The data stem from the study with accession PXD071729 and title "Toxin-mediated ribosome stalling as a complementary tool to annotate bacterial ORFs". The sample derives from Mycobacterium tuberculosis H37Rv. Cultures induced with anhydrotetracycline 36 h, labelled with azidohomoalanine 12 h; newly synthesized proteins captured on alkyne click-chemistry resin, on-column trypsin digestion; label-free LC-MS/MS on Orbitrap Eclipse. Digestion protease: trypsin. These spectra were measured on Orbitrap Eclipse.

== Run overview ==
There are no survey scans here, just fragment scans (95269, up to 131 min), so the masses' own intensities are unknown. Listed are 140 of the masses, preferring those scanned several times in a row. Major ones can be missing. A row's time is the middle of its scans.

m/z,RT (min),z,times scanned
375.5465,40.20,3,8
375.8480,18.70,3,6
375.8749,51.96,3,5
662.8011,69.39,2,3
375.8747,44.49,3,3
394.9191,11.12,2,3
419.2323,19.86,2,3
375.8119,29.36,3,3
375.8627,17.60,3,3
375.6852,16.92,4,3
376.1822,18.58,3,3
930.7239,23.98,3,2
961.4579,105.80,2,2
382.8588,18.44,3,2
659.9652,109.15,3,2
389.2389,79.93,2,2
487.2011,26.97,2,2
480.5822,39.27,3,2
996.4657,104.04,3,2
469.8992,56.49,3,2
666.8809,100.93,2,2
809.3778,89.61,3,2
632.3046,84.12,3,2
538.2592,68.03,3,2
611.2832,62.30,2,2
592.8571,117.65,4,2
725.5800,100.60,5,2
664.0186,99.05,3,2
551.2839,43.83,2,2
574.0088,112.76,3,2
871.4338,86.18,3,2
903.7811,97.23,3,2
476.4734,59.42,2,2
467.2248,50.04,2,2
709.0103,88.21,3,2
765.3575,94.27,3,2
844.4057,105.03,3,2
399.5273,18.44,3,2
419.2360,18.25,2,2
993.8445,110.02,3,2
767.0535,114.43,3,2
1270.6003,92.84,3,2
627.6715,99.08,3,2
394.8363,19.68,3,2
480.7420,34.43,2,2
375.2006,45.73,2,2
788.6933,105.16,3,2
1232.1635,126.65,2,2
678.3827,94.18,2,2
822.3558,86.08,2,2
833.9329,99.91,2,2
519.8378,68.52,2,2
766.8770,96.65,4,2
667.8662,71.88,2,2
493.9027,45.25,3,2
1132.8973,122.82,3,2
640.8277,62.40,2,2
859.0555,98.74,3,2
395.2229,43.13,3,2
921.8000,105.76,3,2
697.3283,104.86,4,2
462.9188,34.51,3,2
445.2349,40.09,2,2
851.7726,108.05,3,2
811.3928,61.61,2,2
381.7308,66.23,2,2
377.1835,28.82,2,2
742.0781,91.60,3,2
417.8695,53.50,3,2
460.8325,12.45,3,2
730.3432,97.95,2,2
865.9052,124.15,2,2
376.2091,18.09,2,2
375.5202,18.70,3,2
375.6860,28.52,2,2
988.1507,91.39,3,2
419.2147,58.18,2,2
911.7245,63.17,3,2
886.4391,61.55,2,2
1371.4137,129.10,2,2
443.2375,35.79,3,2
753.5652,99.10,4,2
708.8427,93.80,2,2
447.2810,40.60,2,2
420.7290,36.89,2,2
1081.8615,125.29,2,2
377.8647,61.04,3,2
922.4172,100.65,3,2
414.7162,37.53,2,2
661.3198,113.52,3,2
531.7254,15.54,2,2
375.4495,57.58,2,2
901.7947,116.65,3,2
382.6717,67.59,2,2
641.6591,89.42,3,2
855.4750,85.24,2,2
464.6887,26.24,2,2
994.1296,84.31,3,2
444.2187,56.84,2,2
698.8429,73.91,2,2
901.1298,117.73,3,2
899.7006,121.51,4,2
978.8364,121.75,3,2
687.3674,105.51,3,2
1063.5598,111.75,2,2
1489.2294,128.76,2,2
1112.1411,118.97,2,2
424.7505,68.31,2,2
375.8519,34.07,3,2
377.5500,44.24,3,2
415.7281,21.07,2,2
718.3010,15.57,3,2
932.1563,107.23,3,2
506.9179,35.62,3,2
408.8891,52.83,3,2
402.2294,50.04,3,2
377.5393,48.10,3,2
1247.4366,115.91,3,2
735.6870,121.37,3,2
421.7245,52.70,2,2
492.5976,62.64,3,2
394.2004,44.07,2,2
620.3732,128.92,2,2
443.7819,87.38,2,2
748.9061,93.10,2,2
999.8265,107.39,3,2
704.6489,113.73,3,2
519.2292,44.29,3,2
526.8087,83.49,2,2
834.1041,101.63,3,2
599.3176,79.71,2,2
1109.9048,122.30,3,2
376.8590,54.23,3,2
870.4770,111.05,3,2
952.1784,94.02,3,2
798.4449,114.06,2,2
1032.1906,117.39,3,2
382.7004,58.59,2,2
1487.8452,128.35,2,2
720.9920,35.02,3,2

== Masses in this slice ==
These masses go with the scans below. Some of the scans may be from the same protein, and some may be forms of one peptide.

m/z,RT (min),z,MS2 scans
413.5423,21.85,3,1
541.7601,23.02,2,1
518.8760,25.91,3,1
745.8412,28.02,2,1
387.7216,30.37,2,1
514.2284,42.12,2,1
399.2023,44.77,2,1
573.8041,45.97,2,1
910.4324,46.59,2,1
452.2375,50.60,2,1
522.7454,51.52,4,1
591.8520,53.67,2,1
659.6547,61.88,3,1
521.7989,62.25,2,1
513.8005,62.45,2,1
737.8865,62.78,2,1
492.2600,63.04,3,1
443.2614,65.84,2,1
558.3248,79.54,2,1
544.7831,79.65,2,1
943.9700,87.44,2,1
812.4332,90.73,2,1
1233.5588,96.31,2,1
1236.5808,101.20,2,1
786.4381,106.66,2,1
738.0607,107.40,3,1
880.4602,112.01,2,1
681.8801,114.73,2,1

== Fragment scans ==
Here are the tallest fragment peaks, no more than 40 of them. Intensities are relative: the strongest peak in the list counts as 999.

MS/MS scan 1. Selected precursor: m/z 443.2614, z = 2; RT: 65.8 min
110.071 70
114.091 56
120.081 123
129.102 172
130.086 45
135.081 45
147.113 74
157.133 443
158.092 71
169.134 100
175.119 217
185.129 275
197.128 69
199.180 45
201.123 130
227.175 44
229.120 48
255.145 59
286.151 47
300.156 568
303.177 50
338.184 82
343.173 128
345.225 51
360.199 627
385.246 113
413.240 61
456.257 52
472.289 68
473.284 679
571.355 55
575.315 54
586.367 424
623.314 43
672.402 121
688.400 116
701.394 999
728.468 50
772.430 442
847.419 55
Proposed peptides:
* LADLLGGAR | near certain
Source protein: Possible oxidoreductase (Rv0161, O07406)
Ions assigned: {"175.12": "y1", "303.18": "y3", "360.20": "y4", "473.28": "y5", "586.37": "y6", "701.39": "y7", "772.43": "y8", "185.13": "b2", "300.16": "b3", "413.24": "b4", "158.09": "y1-NH3", "286.15": "y3-NH3", "343.17": "y4-NH3", "456.26": "y5-NH3", "157.13": "a2", "385.25": "a4", "199.18": "internal LL-CO", "201.12": "internal DL-CO", "227.18": "internal LL", "229.12": "internal DL"}

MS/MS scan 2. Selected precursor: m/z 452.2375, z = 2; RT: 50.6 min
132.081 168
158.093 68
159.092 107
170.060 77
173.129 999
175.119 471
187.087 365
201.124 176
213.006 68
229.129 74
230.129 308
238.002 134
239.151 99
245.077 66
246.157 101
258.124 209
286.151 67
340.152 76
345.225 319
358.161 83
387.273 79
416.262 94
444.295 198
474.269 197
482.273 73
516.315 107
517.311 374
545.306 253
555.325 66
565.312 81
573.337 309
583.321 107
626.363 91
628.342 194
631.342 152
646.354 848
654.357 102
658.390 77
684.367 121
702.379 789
Proposed peptides:
* AWETLQR | near certain
Source protein: tRNA (adenine(58)-N(1))-methyltransferase TrmI (trmI, P9WFZ1)
Ions assigned: {"175.12": "y1", "416.26": "y3", "517.31": "y4", "646.35": "y5", "258.12": "b2", "158.09": "y1-NH3", "286.15": "y2-NH3", "628.34": "y5-H2O", "230.13": "a2", "159.09": "W immonium"}
Probably co-isolated: VRPETAADEIVR [z=3] - y3 387.27, b4 482.27, y4 516.32, b5 583.32, y5 631.34, b6 654.36, y6 702.38

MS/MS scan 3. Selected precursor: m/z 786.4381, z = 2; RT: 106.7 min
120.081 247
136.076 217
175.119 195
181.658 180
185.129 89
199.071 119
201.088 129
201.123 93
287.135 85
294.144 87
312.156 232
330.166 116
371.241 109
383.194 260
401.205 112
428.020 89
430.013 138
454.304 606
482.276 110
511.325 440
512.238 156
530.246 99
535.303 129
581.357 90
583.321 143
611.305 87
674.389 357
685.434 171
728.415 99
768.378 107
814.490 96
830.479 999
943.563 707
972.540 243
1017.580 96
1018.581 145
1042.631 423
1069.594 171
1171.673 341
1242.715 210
Proposed peptides:
* ESLAEVLGVYGPPLK | near certain
Source protein: Possible oxidoreductase (Rv0161, O07406)
Ions assigned: {"454.30": "y4", "511.33": "y5", "674.39": "y6", "830.48": "y8", "943.56": "y9", "1042.63": "y10", "1171.67": "y11", "1242.72": "y12", "330.17": "b3", "401.21": "b4", "530.25": "b5", "199.07": "b2-H2O", "312.16": "b3-H2O", "383.19": "b4-H2O", "512.24": "b5-H2O", "611.31": "b6-H2O", "185.13": "internal LA", "201.09": "internal AE", "201.12": "internal SL", "136.08": "Y immonium"}

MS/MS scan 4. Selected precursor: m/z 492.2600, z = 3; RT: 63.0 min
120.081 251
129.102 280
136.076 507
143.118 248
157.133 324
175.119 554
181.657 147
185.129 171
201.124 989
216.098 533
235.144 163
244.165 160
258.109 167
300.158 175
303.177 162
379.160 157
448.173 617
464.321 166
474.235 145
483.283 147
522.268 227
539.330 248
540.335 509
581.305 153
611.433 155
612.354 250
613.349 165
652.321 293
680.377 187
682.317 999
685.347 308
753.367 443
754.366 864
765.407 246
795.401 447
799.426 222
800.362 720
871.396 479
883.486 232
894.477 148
Proposed peptides:
* AVGPAGQVISYEQR | very likely
Source protein: tRNA (adenine(58)-N(1))-methyltransferase TrmI (trmI, P9WFZ1)
Ions assigned: {"175.12": "y1", "303.18": "y2", "682.32": "y5", "795.40": "y6", "894.48": "y7", "581.31": "b7", "680.38": "b8", "143.12": "a2", "136.08": "Y immonium"}
Probably co-isolated: LADYFAER [z=2] - b2 185.13, b3 300.16, y4 522.27, y6 800.36, y7 871.40

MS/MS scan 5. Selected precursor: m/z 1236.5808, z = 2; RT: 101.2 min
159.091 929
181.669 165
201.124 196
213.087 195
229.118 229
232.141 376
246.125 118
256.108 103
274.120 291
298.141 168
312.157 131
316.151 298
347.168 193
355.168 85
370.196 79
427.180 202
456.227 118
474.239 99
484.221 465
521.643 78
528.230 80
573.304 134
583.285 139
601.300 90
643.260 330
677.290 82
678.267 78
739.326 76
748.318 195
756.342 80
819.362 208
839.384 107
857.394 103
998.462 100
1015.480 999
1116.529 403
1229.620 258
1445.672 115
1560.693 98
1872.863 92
Proposed peptides:
* DLSWVPDVDTDITPVAANTDDGR | near certain
Source protein: Threonine--tRNA ligase (thrS, P9WFT5)
Ions assigned: {"232.14": "y2", "347.17": "y3", "677.29": "y6", "748.32": "y7", "819.36": "y8", "1015.48": "y10", "1116.53": "y11", "1229.62": "y12", "1445.67": "y14", "229.12": "b2", "316.15": "b3", "601.30": "b5", "998.46": "y10-NH3", "298.14": "b3-H2O", "484.22": "b4-H2O", "583.29": "b5-H2O", "201.12": "a2", "573.30": "a5", "213.09": "internal PD", "246.13": "internal SW-CO", "256.11": "internal SW-H2O", "274.12": "internal SW", "312.16": "internal VPD", "427.18": "internal PDVD", "528.23": "internal PDVDT", "643.26": "internal PDVDTD", "159.09": "W immonium"}

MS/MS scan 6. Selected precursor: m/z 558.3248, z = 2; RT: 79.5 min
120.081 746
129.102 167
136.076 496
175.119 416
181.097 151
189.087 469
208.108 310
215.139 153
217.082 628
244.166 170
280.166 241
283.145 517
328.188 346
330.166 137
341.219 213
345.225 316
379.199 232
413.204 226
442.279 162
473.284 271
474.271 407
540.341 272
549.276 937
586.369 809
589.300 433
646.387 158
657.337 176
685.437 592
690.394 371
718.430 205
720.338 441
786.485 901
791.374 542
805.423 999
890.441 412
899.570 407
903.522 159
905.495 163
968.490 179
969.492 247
Proposed peptides:
* SELTVLQAVR | near certain
Source protein: Conserved protein (Rv1126c, O06578)
Ions assigned: {"175.12": "y1", "345.23": "y3", "473.28": "y4", "586.37": "y5", "685.44": "y6", "786.49": "y7", "899.57": "y8", "217.08": "b2", "330.17": "b3", "413.20": "b4-H2O", "189.09": "a2", "341.22": "internal VLQ"}
Probably co-isolated: FYDTFIGPR [z=2] - y4 442.28, y6 690.39, y7 805.42, y8 968.49

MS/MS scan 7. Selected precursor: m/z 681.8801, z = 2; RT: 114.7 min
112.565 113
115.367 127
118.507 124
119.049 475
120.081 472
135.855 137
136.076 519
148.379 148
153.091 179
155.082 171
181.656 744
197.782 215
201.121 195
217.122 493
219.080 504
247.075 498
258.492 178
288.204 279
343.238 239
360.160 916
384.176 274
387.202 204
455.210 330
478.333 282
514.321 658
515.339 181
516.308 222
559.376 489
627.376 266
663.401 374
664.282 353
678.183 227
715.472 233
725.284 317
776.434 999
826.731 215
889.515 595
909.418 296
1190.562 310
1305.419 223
Proposed peptides:
* DMLILPYLDIR via the M+1 peak | very likely
Source protein: Isocitrate dehydrogenase [NADP] 1 (icd-1, P9WKL1)
Ions assigned: {"288.20": "y2", "516.31": "y4", "776.43": "y6", "889.52": "y7", "247.08": "b2", "360.16": "b3", "219.08": "a2", "136.08": "Y immonium"}

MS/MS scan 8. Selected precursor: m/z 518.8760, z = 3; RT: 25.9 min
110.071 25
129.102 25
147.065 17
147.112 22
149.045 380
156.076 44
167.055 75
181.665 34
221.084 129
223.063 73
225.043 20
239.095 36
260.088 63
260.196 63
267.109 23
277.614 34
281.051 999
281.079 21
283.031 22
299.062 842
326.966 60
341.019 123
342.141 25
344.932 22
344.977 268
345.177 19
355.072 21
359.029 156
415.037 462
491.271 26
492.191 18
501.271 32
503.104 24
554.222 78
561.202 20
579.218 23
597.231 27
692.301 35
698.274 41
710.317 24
Proposed peptides:
* EHQDSIM(ox)GSPDGEH | very likely
Source protein: Cytochrome bc1 complex cytochrome b subunit (qcrB, P9WP37)
Ions assigned: {"156.08": "y1", "342.14": "y3", "554.22": "y5", "277.61": "y5++", "698.27": "y7", "267.11": "b2", "597.23": "b5", "710.32": "b6", "492.19": "b4-H2O", "579.22": "b5-H2O", "692.30": "b6-H2O", "110.07": "H immonium"}

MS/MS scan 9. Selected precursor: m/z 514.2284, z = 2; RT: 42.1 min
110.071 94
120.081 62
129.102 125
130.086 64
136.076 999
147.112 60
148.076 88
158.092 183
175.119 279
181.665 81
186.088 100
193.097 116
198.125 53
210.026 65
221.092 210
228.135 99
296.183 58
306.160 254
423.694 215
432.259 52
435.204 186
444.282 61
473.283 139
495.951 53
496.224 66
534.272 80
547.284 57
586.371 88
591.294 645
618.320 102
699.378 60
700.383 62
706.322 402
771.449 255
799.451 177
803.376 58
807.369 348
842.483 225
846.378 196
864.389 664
Proposed peptides:
* YGTDGVEMR | near certain
Source protein: Acyl-coenzyme A thioesterase THEM4 (Rv0356c, O06307)
Ions assigned: {"175.12": "y1", "306.16": "y2", "435.20": "y3", "534.27": "y4", "591.29": "y5", "706.32": "y6", "807.37": "y7", "864.39": "y8", "221.09": "b2", "158.09": "y1-NH3", "846.38": "y8-H2O", "423.69": "y8-H2O++", "193.10": "a2", "136.08": "Y immonium"}

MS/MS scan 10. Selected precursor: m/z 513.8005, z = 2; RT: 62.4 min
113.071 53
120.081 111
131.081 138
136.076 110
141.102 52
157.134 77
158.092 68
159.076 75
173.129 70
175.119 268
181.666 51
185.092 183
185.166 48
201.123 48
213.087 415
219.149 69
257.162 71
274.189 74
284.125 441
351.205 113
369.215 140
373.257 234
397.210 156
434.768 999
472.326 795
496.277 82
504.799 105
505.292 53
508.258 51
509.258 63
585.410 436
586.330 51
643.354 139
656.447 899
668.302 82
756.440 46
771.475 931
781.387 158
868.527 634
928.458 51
Proposed peptides:
* GTPDAIVVVR | near certain
Source protein: Threonine--tRNA ligase (thrS, P9WFT5)
Ions assigned: {"175.12": "y1", "274.19": "y2", "373.26": "y3", "472.33": "y4", "585.41": "y5", "656.45": "y6", "771.48": "y7", "868.53": "y8", "434.77": "y8++", "159.08": "b2", "158.09": "y1-NH3", "257.16": "y2-NH3", "131.08": "a2", "504.80": "p-H2O++", "505.29": "p-NH3++", "185.09": "internal PD-CO", "213.09": "internal PD", "284.13": "internal PDA", "397.21": "internal PDAI", "496.28": "internal PDAIV"}

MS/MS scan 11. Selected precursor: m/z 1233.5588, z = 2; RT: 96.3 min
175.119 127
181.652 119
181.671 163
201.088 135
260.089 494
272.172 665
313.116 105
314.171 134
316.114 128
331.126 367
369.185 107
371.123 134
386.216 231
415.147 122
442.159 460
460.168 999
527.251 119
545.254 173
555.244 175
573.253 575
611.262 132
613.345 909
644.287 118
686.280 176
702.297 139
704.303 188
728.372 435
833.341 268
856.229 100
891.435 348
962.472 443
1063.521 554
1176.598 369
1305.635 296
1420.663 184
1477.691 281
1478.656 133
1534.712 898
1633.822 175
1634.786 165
Proposed peptides:
* SGDAEIMEVGGDELTAYDNLNPR | near certain
Source protein: Threonine--tRNA ligase (thrS, P9WFT5)
Ions assigned: {"175.12": "y1", "272.17": "y2", "386.22": "y3", "613.35": "y5", "728.37": "y6", "891.44": "y7", "962.47": "y8", "1063.52": "y9", "1176.60": "y10", "1305.64": "y11", "1420.66": "y12", "1477.69": "y13", "1534.71": "y14", "260.09": "b3", "331.13": "b4", "460.17": "b5", "573.25": "b6", "704.30": "b7", "833.34": "b8", "369.19": "y3-NH3", "313.12": "b4-H2O", "442.16": "b5-H2O", "555.24": "b6-H2O", "686.28": "b7-H2O", "545.25": "a6", "201.09": "internal AE", "314.17": "internal AEI", "316.11": "internal DAE"}

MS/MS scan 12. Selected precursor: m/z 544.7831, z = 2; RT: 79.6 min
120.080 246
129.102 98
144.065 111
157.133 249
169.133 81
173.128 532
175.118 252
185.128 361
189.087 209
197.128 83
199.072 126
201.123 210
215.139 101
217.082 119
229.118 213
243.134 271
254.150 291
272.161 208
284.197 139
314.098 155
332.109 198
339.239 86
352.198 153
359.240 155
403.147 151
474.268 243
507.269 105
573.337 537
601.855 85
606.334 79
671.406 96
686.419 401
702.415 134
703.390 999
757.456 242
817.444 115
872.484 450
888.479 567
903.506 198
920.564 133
Proposed peptides:
* DTDALVDALR | near certain
Source protein: Possible D-3-phosphoglycerate dehydrogenase SerA2 (Phosphoglycerate dehydrogenase) (PGDH) (serA2, I6WZ71)
Ions assigned: {"175.12": "y1", "359.24": "y3", "474.27": "y4", "573.34": "y5", "686.42": "y6", "757.46": "y7", "872.48": "y8", "217.08": "b2", "332.11": "b3", "403.15": "b4", "199.07": "b2-H2O", "314.10": "b3-H2O", "189.09": "a2", "284.20": "internal ALV"}
Probably co-isolated: LASIPVGFAGR [z=2] - b2 185.13, b3 272.16, y5 507.27, y6 606.33, y7 703.39, y9 903.51

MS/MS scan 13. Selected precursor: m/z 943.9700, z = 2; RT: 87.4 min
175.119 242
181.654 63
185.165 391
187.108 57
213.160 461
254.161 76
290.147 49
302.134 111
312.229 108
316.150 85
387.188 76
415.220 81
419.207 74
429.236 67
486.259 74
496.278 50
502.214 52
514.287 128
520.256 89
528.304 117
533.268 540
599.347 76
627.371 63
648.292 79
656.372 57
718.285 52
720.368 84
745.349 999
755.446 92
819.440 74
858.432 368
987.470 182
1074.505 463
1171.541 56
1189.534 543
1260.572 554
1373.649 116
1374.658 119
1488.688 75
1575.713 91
Proposed peptides:
* LVVSDLADSELPDGSVDR | near certain
Source protein: tRNA (adenine(58)-N(1))-methyltransferase TrmI (trmI, P9WFZ1)
Ions assigned: {"175.12": "y1", "290.15": "y2", "533.27": "y5", "648.29": "y6", "745.35": "y7", "858.43": "y8", "987.47": "y9", "1074.51": "y10", "1189.53": "y11", "1260.57": "y12", "1373.65": "y13", "1488.69": "y14", "1575.71": "y15", "213.16": "b2", "312.23": "b3", "514.29": "b5", "627.37": "b6", "496.28": "b5-H2O", "185.17": "a2", "187.11": "internal VS", "302.13": "internal VSD", "316.15": "internal SDL", "387.19": "internal SDLA", "415.22": "internal VSDL", "1374.66": "y13 isotope"}

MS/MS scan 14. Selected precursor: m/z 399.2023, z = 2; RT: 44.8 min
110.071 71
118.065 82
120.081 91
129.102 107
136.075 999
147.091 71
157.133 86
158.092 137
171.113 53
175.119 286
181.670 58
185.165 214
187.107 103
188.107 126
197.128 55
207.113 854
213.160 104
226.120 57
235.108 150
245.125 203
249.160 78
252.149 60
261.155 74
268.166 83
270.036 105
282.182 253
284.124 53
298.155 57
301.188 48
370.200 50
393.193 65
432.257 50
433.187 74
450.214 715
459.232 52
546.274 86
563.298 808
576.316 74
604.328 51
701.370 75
Proposed peptides:
* AYLGMSR | near certain
Source protein: Possible oxidoreductase (Rv0161, O07406)
Ions assigned: {"175.12": "y1", "393.19": "y3", "450.21": "y4", "563.30": "y5", "235.11": "b2", "158.09": "y1-NH3", "245.13": "y2-NH3", "433.19": "y4-NH3", "546.27": "y5-NH3", "207.11": "a2", "171.11": "internal LG", "136.08": "Y immonium"}

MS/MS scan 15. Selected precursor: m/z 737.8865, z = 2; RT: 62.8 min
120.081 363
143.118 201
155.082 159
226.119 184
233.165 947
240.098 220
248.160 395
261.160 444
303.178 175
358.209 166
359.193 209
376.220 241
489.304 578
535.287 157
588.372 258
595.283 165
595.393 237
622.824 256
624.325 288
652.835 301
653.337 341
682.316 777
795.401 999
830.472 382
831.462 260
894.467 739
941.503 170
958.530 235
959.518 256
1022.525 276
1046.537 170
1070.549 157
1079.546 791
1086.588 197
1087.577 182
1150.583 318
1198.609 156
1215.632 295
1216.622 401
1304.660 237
Same neutral mass as scan 4, in a different charge state and at about the same time. Recurring here: that scan's y2, y5, y6 and y7.
Proposed peptides:
* AVGPAGQVISYEQR | near certain
Source protein: tRNA (adenine(58)-N(1))-methyltransferase TrmI (trmI, P9WFZ1)
Ions assigned: {"303.18": "y2", "595.28": "y4", "682.32": "y5", "795.40": "y6", "894.47": "y7", "1022.53": "y8", "1079.55": "y9", "1150.58": "y10", "624.33": "y11++", "1304.66": "y12", "652.84": "y12++", "143.12": "a2", "226.12": "internal GPA", "653.34": "y12++ isotope"}
Probably co-isolated: FLEQQNQVLQTK [z=2] - y2 248.16, b2 261.16, y3 376.22, y4 489.30, y5 588.37, y7 830.47, y8 958.53, y9 1086.59, y10 1215.63

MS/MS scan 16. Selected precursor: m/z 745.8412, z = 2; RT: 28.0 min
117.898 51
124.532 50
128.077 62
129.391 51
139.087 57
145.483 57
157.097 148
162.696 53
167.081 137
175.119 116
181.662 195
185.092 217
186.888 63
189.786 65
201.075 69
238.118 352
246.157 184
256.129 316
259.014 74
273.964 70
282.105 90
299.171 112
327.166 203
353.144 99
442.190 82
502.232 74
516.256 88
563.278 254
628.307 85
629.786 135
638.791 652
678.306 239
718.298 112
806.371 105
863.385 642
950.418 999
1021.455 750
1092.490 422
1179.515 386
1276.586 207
Proposed peptides:
* VDPSAASGQDSTEAR | near certain
Source protein: Sec-independent protein translocase protein TatA (tatA, P9WGA1)
Ions assigned: {"175.12": "y1", "246.16": "y2", "563.28": "y5", "678.31": "y6", "806.37": "y7", "863.39": "y8", "950.42": "y9", "1021.46": "y10", "1092.49": "y11", "1179.52": "y12", "1276.59": "y13", "638.79": "y13++", "629.79": "y13-H2O++", "157.10": "internal PS-CO", "167.08": "internal PS-H2O", "185.09": "internal PS", "238.12": "internal PSA-H2O", "256.13": "internal PSA", "327.17": "internal PSAA"}

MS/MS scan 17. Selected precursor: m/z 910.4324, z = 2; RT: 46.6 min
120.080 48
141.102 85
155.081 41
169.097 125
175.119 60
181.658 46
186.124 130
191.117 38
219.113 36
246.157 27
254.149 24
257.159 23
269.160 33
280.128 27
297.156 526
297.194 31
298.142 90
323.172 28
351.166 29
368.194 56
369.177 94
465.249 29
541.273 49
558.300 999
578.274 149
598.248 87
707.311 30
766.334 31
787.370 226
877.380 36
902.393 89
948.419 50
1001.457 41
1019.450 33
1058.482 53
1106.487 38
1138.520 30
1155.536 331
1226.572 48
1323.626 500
Proposed peptides:
* (ac)-SAPAQPAPGVDGGDPSQAR | near certain
Source protein: Threonine--tRNA ligase (thrS, P9WFT5)
Ions assigned: {"175.12": "y1", "246.16": "y2", "558.30": "y5", "787.37": "y8", "902.39": "y9", "1001.46": "y10", "1058.48": "y11", "1155.54": "y12", "578.27": "y12++", "1226.57": "y13", "1323.63": "y14", "298.14": "b3", "369.18": "b4", "541.27": "y5-NH3", "1138.52": "y12-NH3", "280.13": "b3-H2O", "351.17": "b4-H2O", "141.10": "internal AP-CO", "155.08": "internal PG", "169.10": "internal AP", "254.15": "internal PGV", "297.16": "internal PAQ", "323.17": "internal PAPG", "368.19": "internal APAQ"}

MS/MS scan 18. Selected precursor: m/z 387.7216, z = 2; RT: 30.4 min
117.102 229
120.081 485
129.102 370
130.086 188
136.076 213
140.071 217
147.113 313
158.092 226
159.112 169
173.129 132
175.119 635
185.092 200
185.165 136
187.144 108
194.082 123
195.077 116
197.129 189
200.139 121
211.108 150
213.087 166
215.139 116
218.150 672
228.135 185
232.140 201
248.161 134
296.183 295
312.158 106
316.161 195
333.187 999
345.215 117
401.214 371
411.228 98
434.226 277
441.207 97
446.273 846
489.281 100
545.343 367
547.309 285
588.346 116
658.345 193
Proposed peptides:
* VQLTDAK | very likely
Source protein: tRNA (adenine(58)-N(1))-methyltransferase TrmI (trmI, P9WFZ1)
Ions assigned: {"147.11": "y1", "218.15": "y2", "434.23": "y4", "547.31": "y5", "228.14": "b2", "129.10": "y1-H2O", "130.09": "y1-NH3", "658.35": "y6-NH3", "211.11": "b2-NH3", "200.14": "a2"}

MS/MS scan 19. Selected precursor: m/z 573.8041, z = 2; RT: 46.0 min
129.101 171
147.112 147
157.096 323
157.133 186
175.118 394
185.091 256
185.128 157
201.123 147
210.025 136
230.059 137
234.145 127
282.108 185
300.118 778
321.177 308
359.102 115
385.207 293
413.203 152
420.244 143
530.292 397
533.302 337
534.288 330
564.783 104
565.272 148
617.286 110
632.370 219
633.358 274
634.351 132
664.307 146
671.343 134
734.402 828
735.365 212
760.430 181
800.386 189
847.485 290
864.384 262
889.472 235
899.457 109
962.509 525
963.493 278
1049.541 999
Proposed peptides:
* PSDITVNVSSK | near certain
Source protein: Conserved protein (Rv1780, O53931)
Ions assigned: {"147.11": "y1", "234.15": "y2", "321.18": "y3", "420.24": "y4", "534.29": "y5", "633.36": "y6", "734.40": "y7", "847.49": "y8", "962.51": "y9", "1049.54": "y10", "185.09": "b2", "300.12": "b3", "413.20": "b4", "129.10": "y1-H2O", "282.11": "b3-H2O", "157.10": "a2", "385.21": "a4", "201.12": "internal TV"}

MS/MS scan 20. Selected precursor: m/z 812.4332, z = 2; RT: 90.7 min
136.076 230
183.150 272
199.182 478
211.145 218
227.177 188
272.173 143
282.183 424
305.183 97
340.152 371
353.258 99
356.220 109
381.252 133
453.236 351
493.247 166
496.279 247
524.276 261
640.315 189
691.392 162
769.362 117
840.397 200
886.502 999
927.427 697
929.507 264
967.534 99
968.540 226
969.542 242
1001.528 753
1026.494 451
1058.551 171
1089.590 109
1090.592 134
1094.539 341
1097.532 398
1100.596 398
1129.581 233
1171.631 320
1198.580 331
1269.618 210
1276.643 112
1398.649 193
Proposed peptides:
* (ac)-AEPLAVDPTGLSAAAAK | very likely
Source protein: ESX-1 secretion-associated protein EspJ (espJ, P9WJC3)
Ions assigned: {"886.50": "y10", "1001.53": "y11", "1100.60": "y12", "1171.63": "y13", "691.39": "y15++", "340.15": "b3", "453.24": "b4", "524.28": "b5", "496.28": "a5", "282.18": "internal PLA", "381.25": "internal PLAV"}
Probably co-isolated: LIEATAVSAEFGMTGK [z=2] - b2 227.18, y3 305.18, b3 356.22, y5 493.25, y6 640.32, y7 769.36, y8 840.40, y9 927.43, y10 1026.49, y11 1097.53, y12 1198.58, y13 1269.62

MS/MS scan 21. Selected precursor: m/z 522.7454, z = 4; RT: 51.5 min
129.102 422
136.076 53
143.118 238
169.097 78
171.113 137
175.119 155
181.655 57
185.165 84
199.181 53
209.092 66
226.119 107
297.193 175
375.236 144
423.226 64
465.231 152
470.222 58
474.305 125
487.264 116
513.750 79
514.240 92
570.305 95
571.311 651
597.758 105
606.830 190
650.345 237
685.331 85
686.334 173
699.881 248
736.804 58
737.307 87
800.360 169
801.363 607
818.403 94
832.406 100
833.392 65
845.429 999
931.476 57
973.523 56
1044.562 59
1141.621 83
Proposed peptides:
* GEKPNTHDDAEYDAAVLSR | very likely
Source protein: Conserved protein (Rv1126c, O06578)
Ions assigned: {"175.12": "y1", "375.24": "y3", "474.31": "y4", "597.76": "b11++", "736.80": "b13++", "136.08": "Y immonium", "737.31": "b13++ isotope"}
Probably co-isolated: AVVSAPAKPGTTWQR [z=3] - b2 171.11, y7 845.43, y8 973.52, y9 1044.56, y10 1141.62

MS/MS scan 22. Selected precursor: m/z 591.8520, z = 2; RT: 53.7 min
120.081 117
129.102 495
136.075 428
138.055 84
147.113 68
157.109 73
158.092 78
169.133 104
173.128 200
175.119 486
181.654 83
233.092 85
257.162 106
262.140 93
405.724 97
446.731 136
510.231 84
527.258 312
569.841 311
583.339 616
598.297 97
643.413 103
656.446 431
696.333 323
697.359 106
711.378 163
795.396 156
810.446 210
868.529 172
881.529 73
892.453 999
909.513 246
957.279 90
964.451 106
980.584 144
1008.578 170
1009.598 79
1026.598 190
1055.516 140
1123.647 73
Relative to scan 10, the neutral mass is about 156.10 Da heavier. Shared peaks include scan 10's y1, y6 and y8.
Proposed peptides:
* RGTPDAIVVVR | near certain
Source protein: Threonine--tRNA ligase (thrS, P9WFT5)
Ions assigned: {"175.12": "y1", "656.45": "y6", "868.53": "y8", "1026.60": "y10", "527.26": "b5", "598.30": "b6", "711.38": "b7", "810.45": "b8", "405.72": "b8++", "909.51": "b9", "1008.58": "b10", "157.11": "y1-H2O", "158.09": "y1-NH3", "257.16": "y2-NH3", "510.23": "b5-NH3", "980.58": "a10", "583.34": "p-NH3++"}

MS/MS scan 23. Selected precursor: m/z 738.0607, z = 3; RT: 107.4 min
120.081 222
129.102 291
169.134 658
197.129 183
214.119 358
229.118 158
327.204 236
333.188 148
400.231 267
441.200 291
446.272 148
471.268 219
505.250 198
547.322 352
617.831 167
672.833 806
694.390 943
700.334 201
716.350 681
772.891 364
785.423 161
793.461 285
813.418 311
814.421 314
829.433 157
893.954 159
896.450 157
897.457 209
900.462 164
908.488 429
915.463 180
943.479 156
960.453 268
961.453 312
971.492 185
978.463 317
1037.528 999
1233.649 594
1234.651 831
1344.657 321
Proposed peptides:
* AAALVELLSPFEADEGKAPAGR | near certain
Source protein: Acyl-coenzyme A thioesterase THEM4 (Rv0356c, O06307)
Ions assigned: {"400.23": "y4", "471.27": "y5", "785.42": "y8", "900.46": "y9", "971.49": "y10", "1344.66": "y13", "672.83": "y13++", "716.35": "y14++", "772.89": "y15++", "829.43": "y16++", "893.95": "y17++", "214.12": "b3", "327.20": "b4", "120.08": "F immonium"}

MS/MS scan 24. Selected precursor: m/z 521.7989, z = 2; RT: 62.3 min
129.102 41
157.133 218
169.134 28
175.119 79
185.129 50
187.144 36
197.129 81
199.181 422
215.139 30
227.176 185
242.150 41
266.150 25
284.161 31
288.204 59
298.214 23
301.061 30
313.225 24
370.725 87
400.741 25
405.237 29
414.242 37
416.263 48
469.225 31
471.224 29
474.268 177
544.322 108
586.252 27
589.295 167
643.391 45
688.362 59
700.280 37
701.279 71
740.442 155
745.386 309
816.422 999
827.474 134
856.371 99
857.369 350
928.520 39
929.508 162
Proposed peptides:
* ILAGVDGEIR | near certain
Source protein: Conserved protein (Rv1780, O53931)
Ions assigned: {"175.12": "y1", "288.20": "y2", "474.27": "y4", "589.30": "y5", "688.36": "y6", "745.39": "y7", "816.42": "y8", "929.51": "y9", "227.18": "b2", "298.21": "b3", "199.18": "a2", "157.13": "internal LA-CO", "185.13": "internal LA", "242.15": "internal LAG"}
Probably co-isolated: LTSPVQGLAR [z=2] - b2 215.14, y4 416.26, y5 544.32, y6 643.39, y7 740.44, y8 827.47, y9 928.52

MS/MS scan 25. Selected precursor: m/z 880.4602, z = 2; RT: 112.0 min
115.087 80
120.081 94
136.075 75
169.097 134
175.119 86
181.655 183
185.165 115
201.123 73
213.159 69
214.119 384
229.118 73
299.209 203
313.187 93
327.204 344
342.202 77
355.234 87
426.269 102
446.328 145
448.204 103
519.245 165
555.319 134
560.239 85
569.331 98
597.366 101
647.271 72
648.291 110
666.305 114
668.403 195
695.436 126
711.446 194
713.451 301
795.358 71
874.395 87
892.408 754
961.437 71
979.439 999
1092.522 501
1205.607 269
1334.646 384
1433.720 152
Relative to scan 23, this peptide measures about 452.25 Da lighter. Shared peaks include that scan's b3 and b4. Shifted by that mass: that scan's y9 to 448.20 (y4 here), y10 to 519.25 (y5 here), y13 to 892.41 (y8 here).
Proposed peptides:
* AAALVELLSPFEADEGK | near certain
Source protein: Acyl-coenzyme A thioesterase THEM4 (Rv0356c, O06307)
Ions assigned: {"448.20": "y4", "519.25": "y5", "648.29": "y6", "795.36": "y7", "892.41": "y8", "979.44": "y9", "1092.52": "y10", "1205.61": "y11", "1334.65": "y12", "1433.72": "y13", "214.12": "b3", "327.20": "b4", "426.27": "b5", "555.32": "b6", "668.40": "b7", "874.40": "y8-H2O", "961.44": "y9-H2O", "115.09": "a2", "299.21": "a4", "185.17": "internal LV-CO", "201.12": "internal LS", "213.16": "internal LV", "229.12": "internal VE", "342.20": "internal LVE", "355.23": "internal AALV", "560.24": "internal PFEAD", "120.08": "F immonium"}

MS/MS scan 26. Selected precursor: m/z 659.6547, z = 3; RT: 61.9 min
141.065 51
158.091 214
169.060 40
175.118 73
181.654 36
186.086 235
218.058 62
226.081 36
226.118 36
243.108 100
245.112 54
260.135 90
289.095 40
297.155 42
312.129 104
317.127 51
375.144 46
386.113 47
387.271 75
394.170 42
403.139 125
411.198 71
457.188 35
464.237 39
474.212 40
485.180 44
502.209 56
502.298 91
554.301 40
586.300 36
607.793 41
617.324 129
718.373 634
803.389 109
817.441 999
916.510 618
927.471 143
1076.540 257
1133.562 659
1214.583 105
Proposed peptides:
* GTVNPDVETHPPVIDC(cam)AR | long shot
Ions assigned: {"175.12": "y1", "927.47": "y8", "464.24": "y8++", "803.39": "y14++", "158.09": "y1-NH3", "141.07": "b2-H2O"}

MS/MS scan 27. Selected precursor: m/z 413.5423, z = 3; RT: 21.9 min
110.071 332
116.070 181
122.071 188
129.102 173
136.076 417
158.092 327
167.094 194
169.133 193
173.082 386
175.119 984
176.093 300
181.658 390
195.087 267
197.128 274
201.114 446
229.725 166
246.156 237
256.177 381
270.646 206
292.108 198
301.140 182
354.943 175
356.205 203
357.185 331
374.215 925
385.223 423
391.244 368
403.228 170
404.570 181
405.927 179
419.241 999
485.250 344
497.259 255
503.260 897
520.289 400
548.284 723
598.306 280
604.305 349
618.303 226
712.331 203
Proposed peptides:
* RVYESTEQAR | near certain
Source protein: Threonine--tRNA ligase (thrS, P9WFT5)
Ions assigned: {"175.12": "y1", "246.16": "y2", "374.22": "y3", "503.26": "y4", "604.31": "y5", "256.18": "b2", "419.24": "b3", "548.28": "b4", "158.09": "y1-NH3", "356.21": "y3-H2O", "357.19": "y3-NH3", "485.25": "y4-H2O", "391.24": "a3", "520.29": "a4", "136.08": "Y immonium"}

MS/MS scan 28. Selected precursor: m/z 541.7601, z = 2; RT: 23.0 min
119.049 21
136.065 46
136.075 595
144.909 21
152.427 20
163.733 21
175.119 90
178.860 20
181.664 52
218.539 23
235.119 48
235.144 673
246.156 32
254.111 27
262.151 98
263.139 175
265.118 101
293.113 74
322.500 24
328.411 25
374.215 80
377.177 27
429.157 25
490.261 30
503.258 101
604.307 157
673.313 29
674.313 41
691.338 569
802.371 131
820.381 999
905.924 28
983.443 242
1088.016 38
Relative to scan 27, the neutral mass is about 156.10 Da lighter. Shared peaks include scan 27's y1, y2, y3, y4 and y5. Moved by the same mass: that scan's b3 to 263.14 (b2 here).
Proposed peptides:
* VYESTEQAR | near certain
Source protein: Threonine--tRNA ligase (thrS, P9WFT5)
Ions assigned: {"175.12": "y1", "246.16": "y2", "374.22": "y3", "503.26": "y4", "604.31": "y5", "691.34": "y6", "820.38": "y7", "983.44": "y8", "263.14": "b2", "674.31": "y6-NH3", "802.37": "y7-H2O", "235.14": "a2", "265.12": "internal YE-CO", "293.11": "internal YE", "136.08": "Y immonium"}

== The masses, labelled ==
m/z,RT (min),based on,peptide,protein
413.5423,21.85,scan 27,RVYESTEQAR,thrS
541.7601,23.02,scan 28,VYESTEQAR,thrS
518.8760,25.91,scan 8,EHQDSIM(ox)GSPDGEH,qcrB
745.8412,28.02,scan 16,VDPSAASGQDSTEAR,tatA
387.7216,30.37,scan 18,VQLTDAK,trmI
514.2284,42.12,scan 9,YGTDGVEMR,Acyl-coenzyme A thioesterase THEM4 (O06307)
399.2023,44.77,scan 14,AYLGMSR,Possible oxidoreductase (O07406)
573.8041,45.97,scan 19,PSDITVNVSSK,Conserved protein (O53931)
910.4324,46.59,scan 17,(ac)-SAPAQPAPGVDGGDPSQAR,thrS
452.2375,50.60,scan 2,AWETLQR,trmI
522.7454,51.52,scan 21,GEKPNTHDDAEYDAAVLSR,Conserved protein (O06578)
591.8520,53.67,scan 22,RGTPDAIVVVR,thrS
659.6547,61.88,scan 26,GTVNPDVETHPPVIDC(cam)AR (only a guess),-
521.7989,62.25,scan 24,ILAGVDGEIR,Conserved protein (O53931)
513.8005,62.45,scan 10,GTPDAIVVVR,thrS
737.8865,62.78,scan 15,AVGPAGQVISYEQR,trmI
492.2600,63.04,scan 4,AVGPAGQVISYEQR,trmI
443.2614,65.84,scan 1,LADLLGGAR,Possible oxidoreductase (O07406)
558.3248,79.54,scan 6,SELTVLQAVR,Conserved protein (O06578)
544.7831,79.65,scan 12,DTDALVDALR,serA2
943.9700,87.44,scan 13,LVVSDLADSELPDGSVDR,trmI
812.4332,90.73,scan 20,(ac)-AEPLAVDPTGLSAAAAK,espJ
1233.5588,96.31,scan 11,SGDAEIMEVGGDELTAYDNLNPR,thrS
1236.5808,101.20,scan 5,DLSWVPDVDTDITPVAANTDDGR,thrS
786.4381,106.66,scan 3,ESLAEVLGVYGPPLK,Possible oxidoreductase (O07406)
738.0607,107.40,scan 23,AAALVELLSPFEADEGKAPAGR,Acyl-coenzyme A thioesterase THEM4 (O06307)
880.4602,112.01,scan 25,AAALVELLSPFEADEGK,Acyl-coenzyme A thioesterase THEM4 (O06307)
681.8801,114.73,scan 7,DMLILPYLDIR via the M+1 peak,icd-1

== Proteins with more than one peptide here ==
- Scans 1, 3 and 14: 3 peptides of Possible oxidoreductase (Rv0161, O07406). These scans cover residues 285-293, 315-329 and 415-421 of its 449 residues.
- Scans 2, 4, 13, 15 and 18: 4 peptides of tRNA (adenine(58)-N(1))-methyltransferase TrmI (trmI, P9WFZ1). These scans cover residues 13-19, 120-133, 157-174 and 227-233 of its 280 residues.
- Scans 5, 10, 11, 17, 22, 27 and 28: 7 peptides of Threonine--tRNA ligase (thrS, P9WFT5). These scans cover residues 2-20, 41-51, 59-81, 150-159 and 176-198 of its 692 residues.
- Scans 6 and 21: 2 peptides of Conserved protein (Rv1126c, O06578). These scans cover residues 2-11 and 102-120 of its 201 residues.
- Scans 9, 23 and 25: 3 peptides of Acyl-coenzyme A thioesterase THEM4 (Rv0356c, O06307). These scans cover residues 64-85 and 105-113 of its 214 residues.
- Scans 19 and 24: 2 peptides of Conserved protein (Rv1780, O53931). These scans cover residues 124-134 and 143-152 of its 187 residues.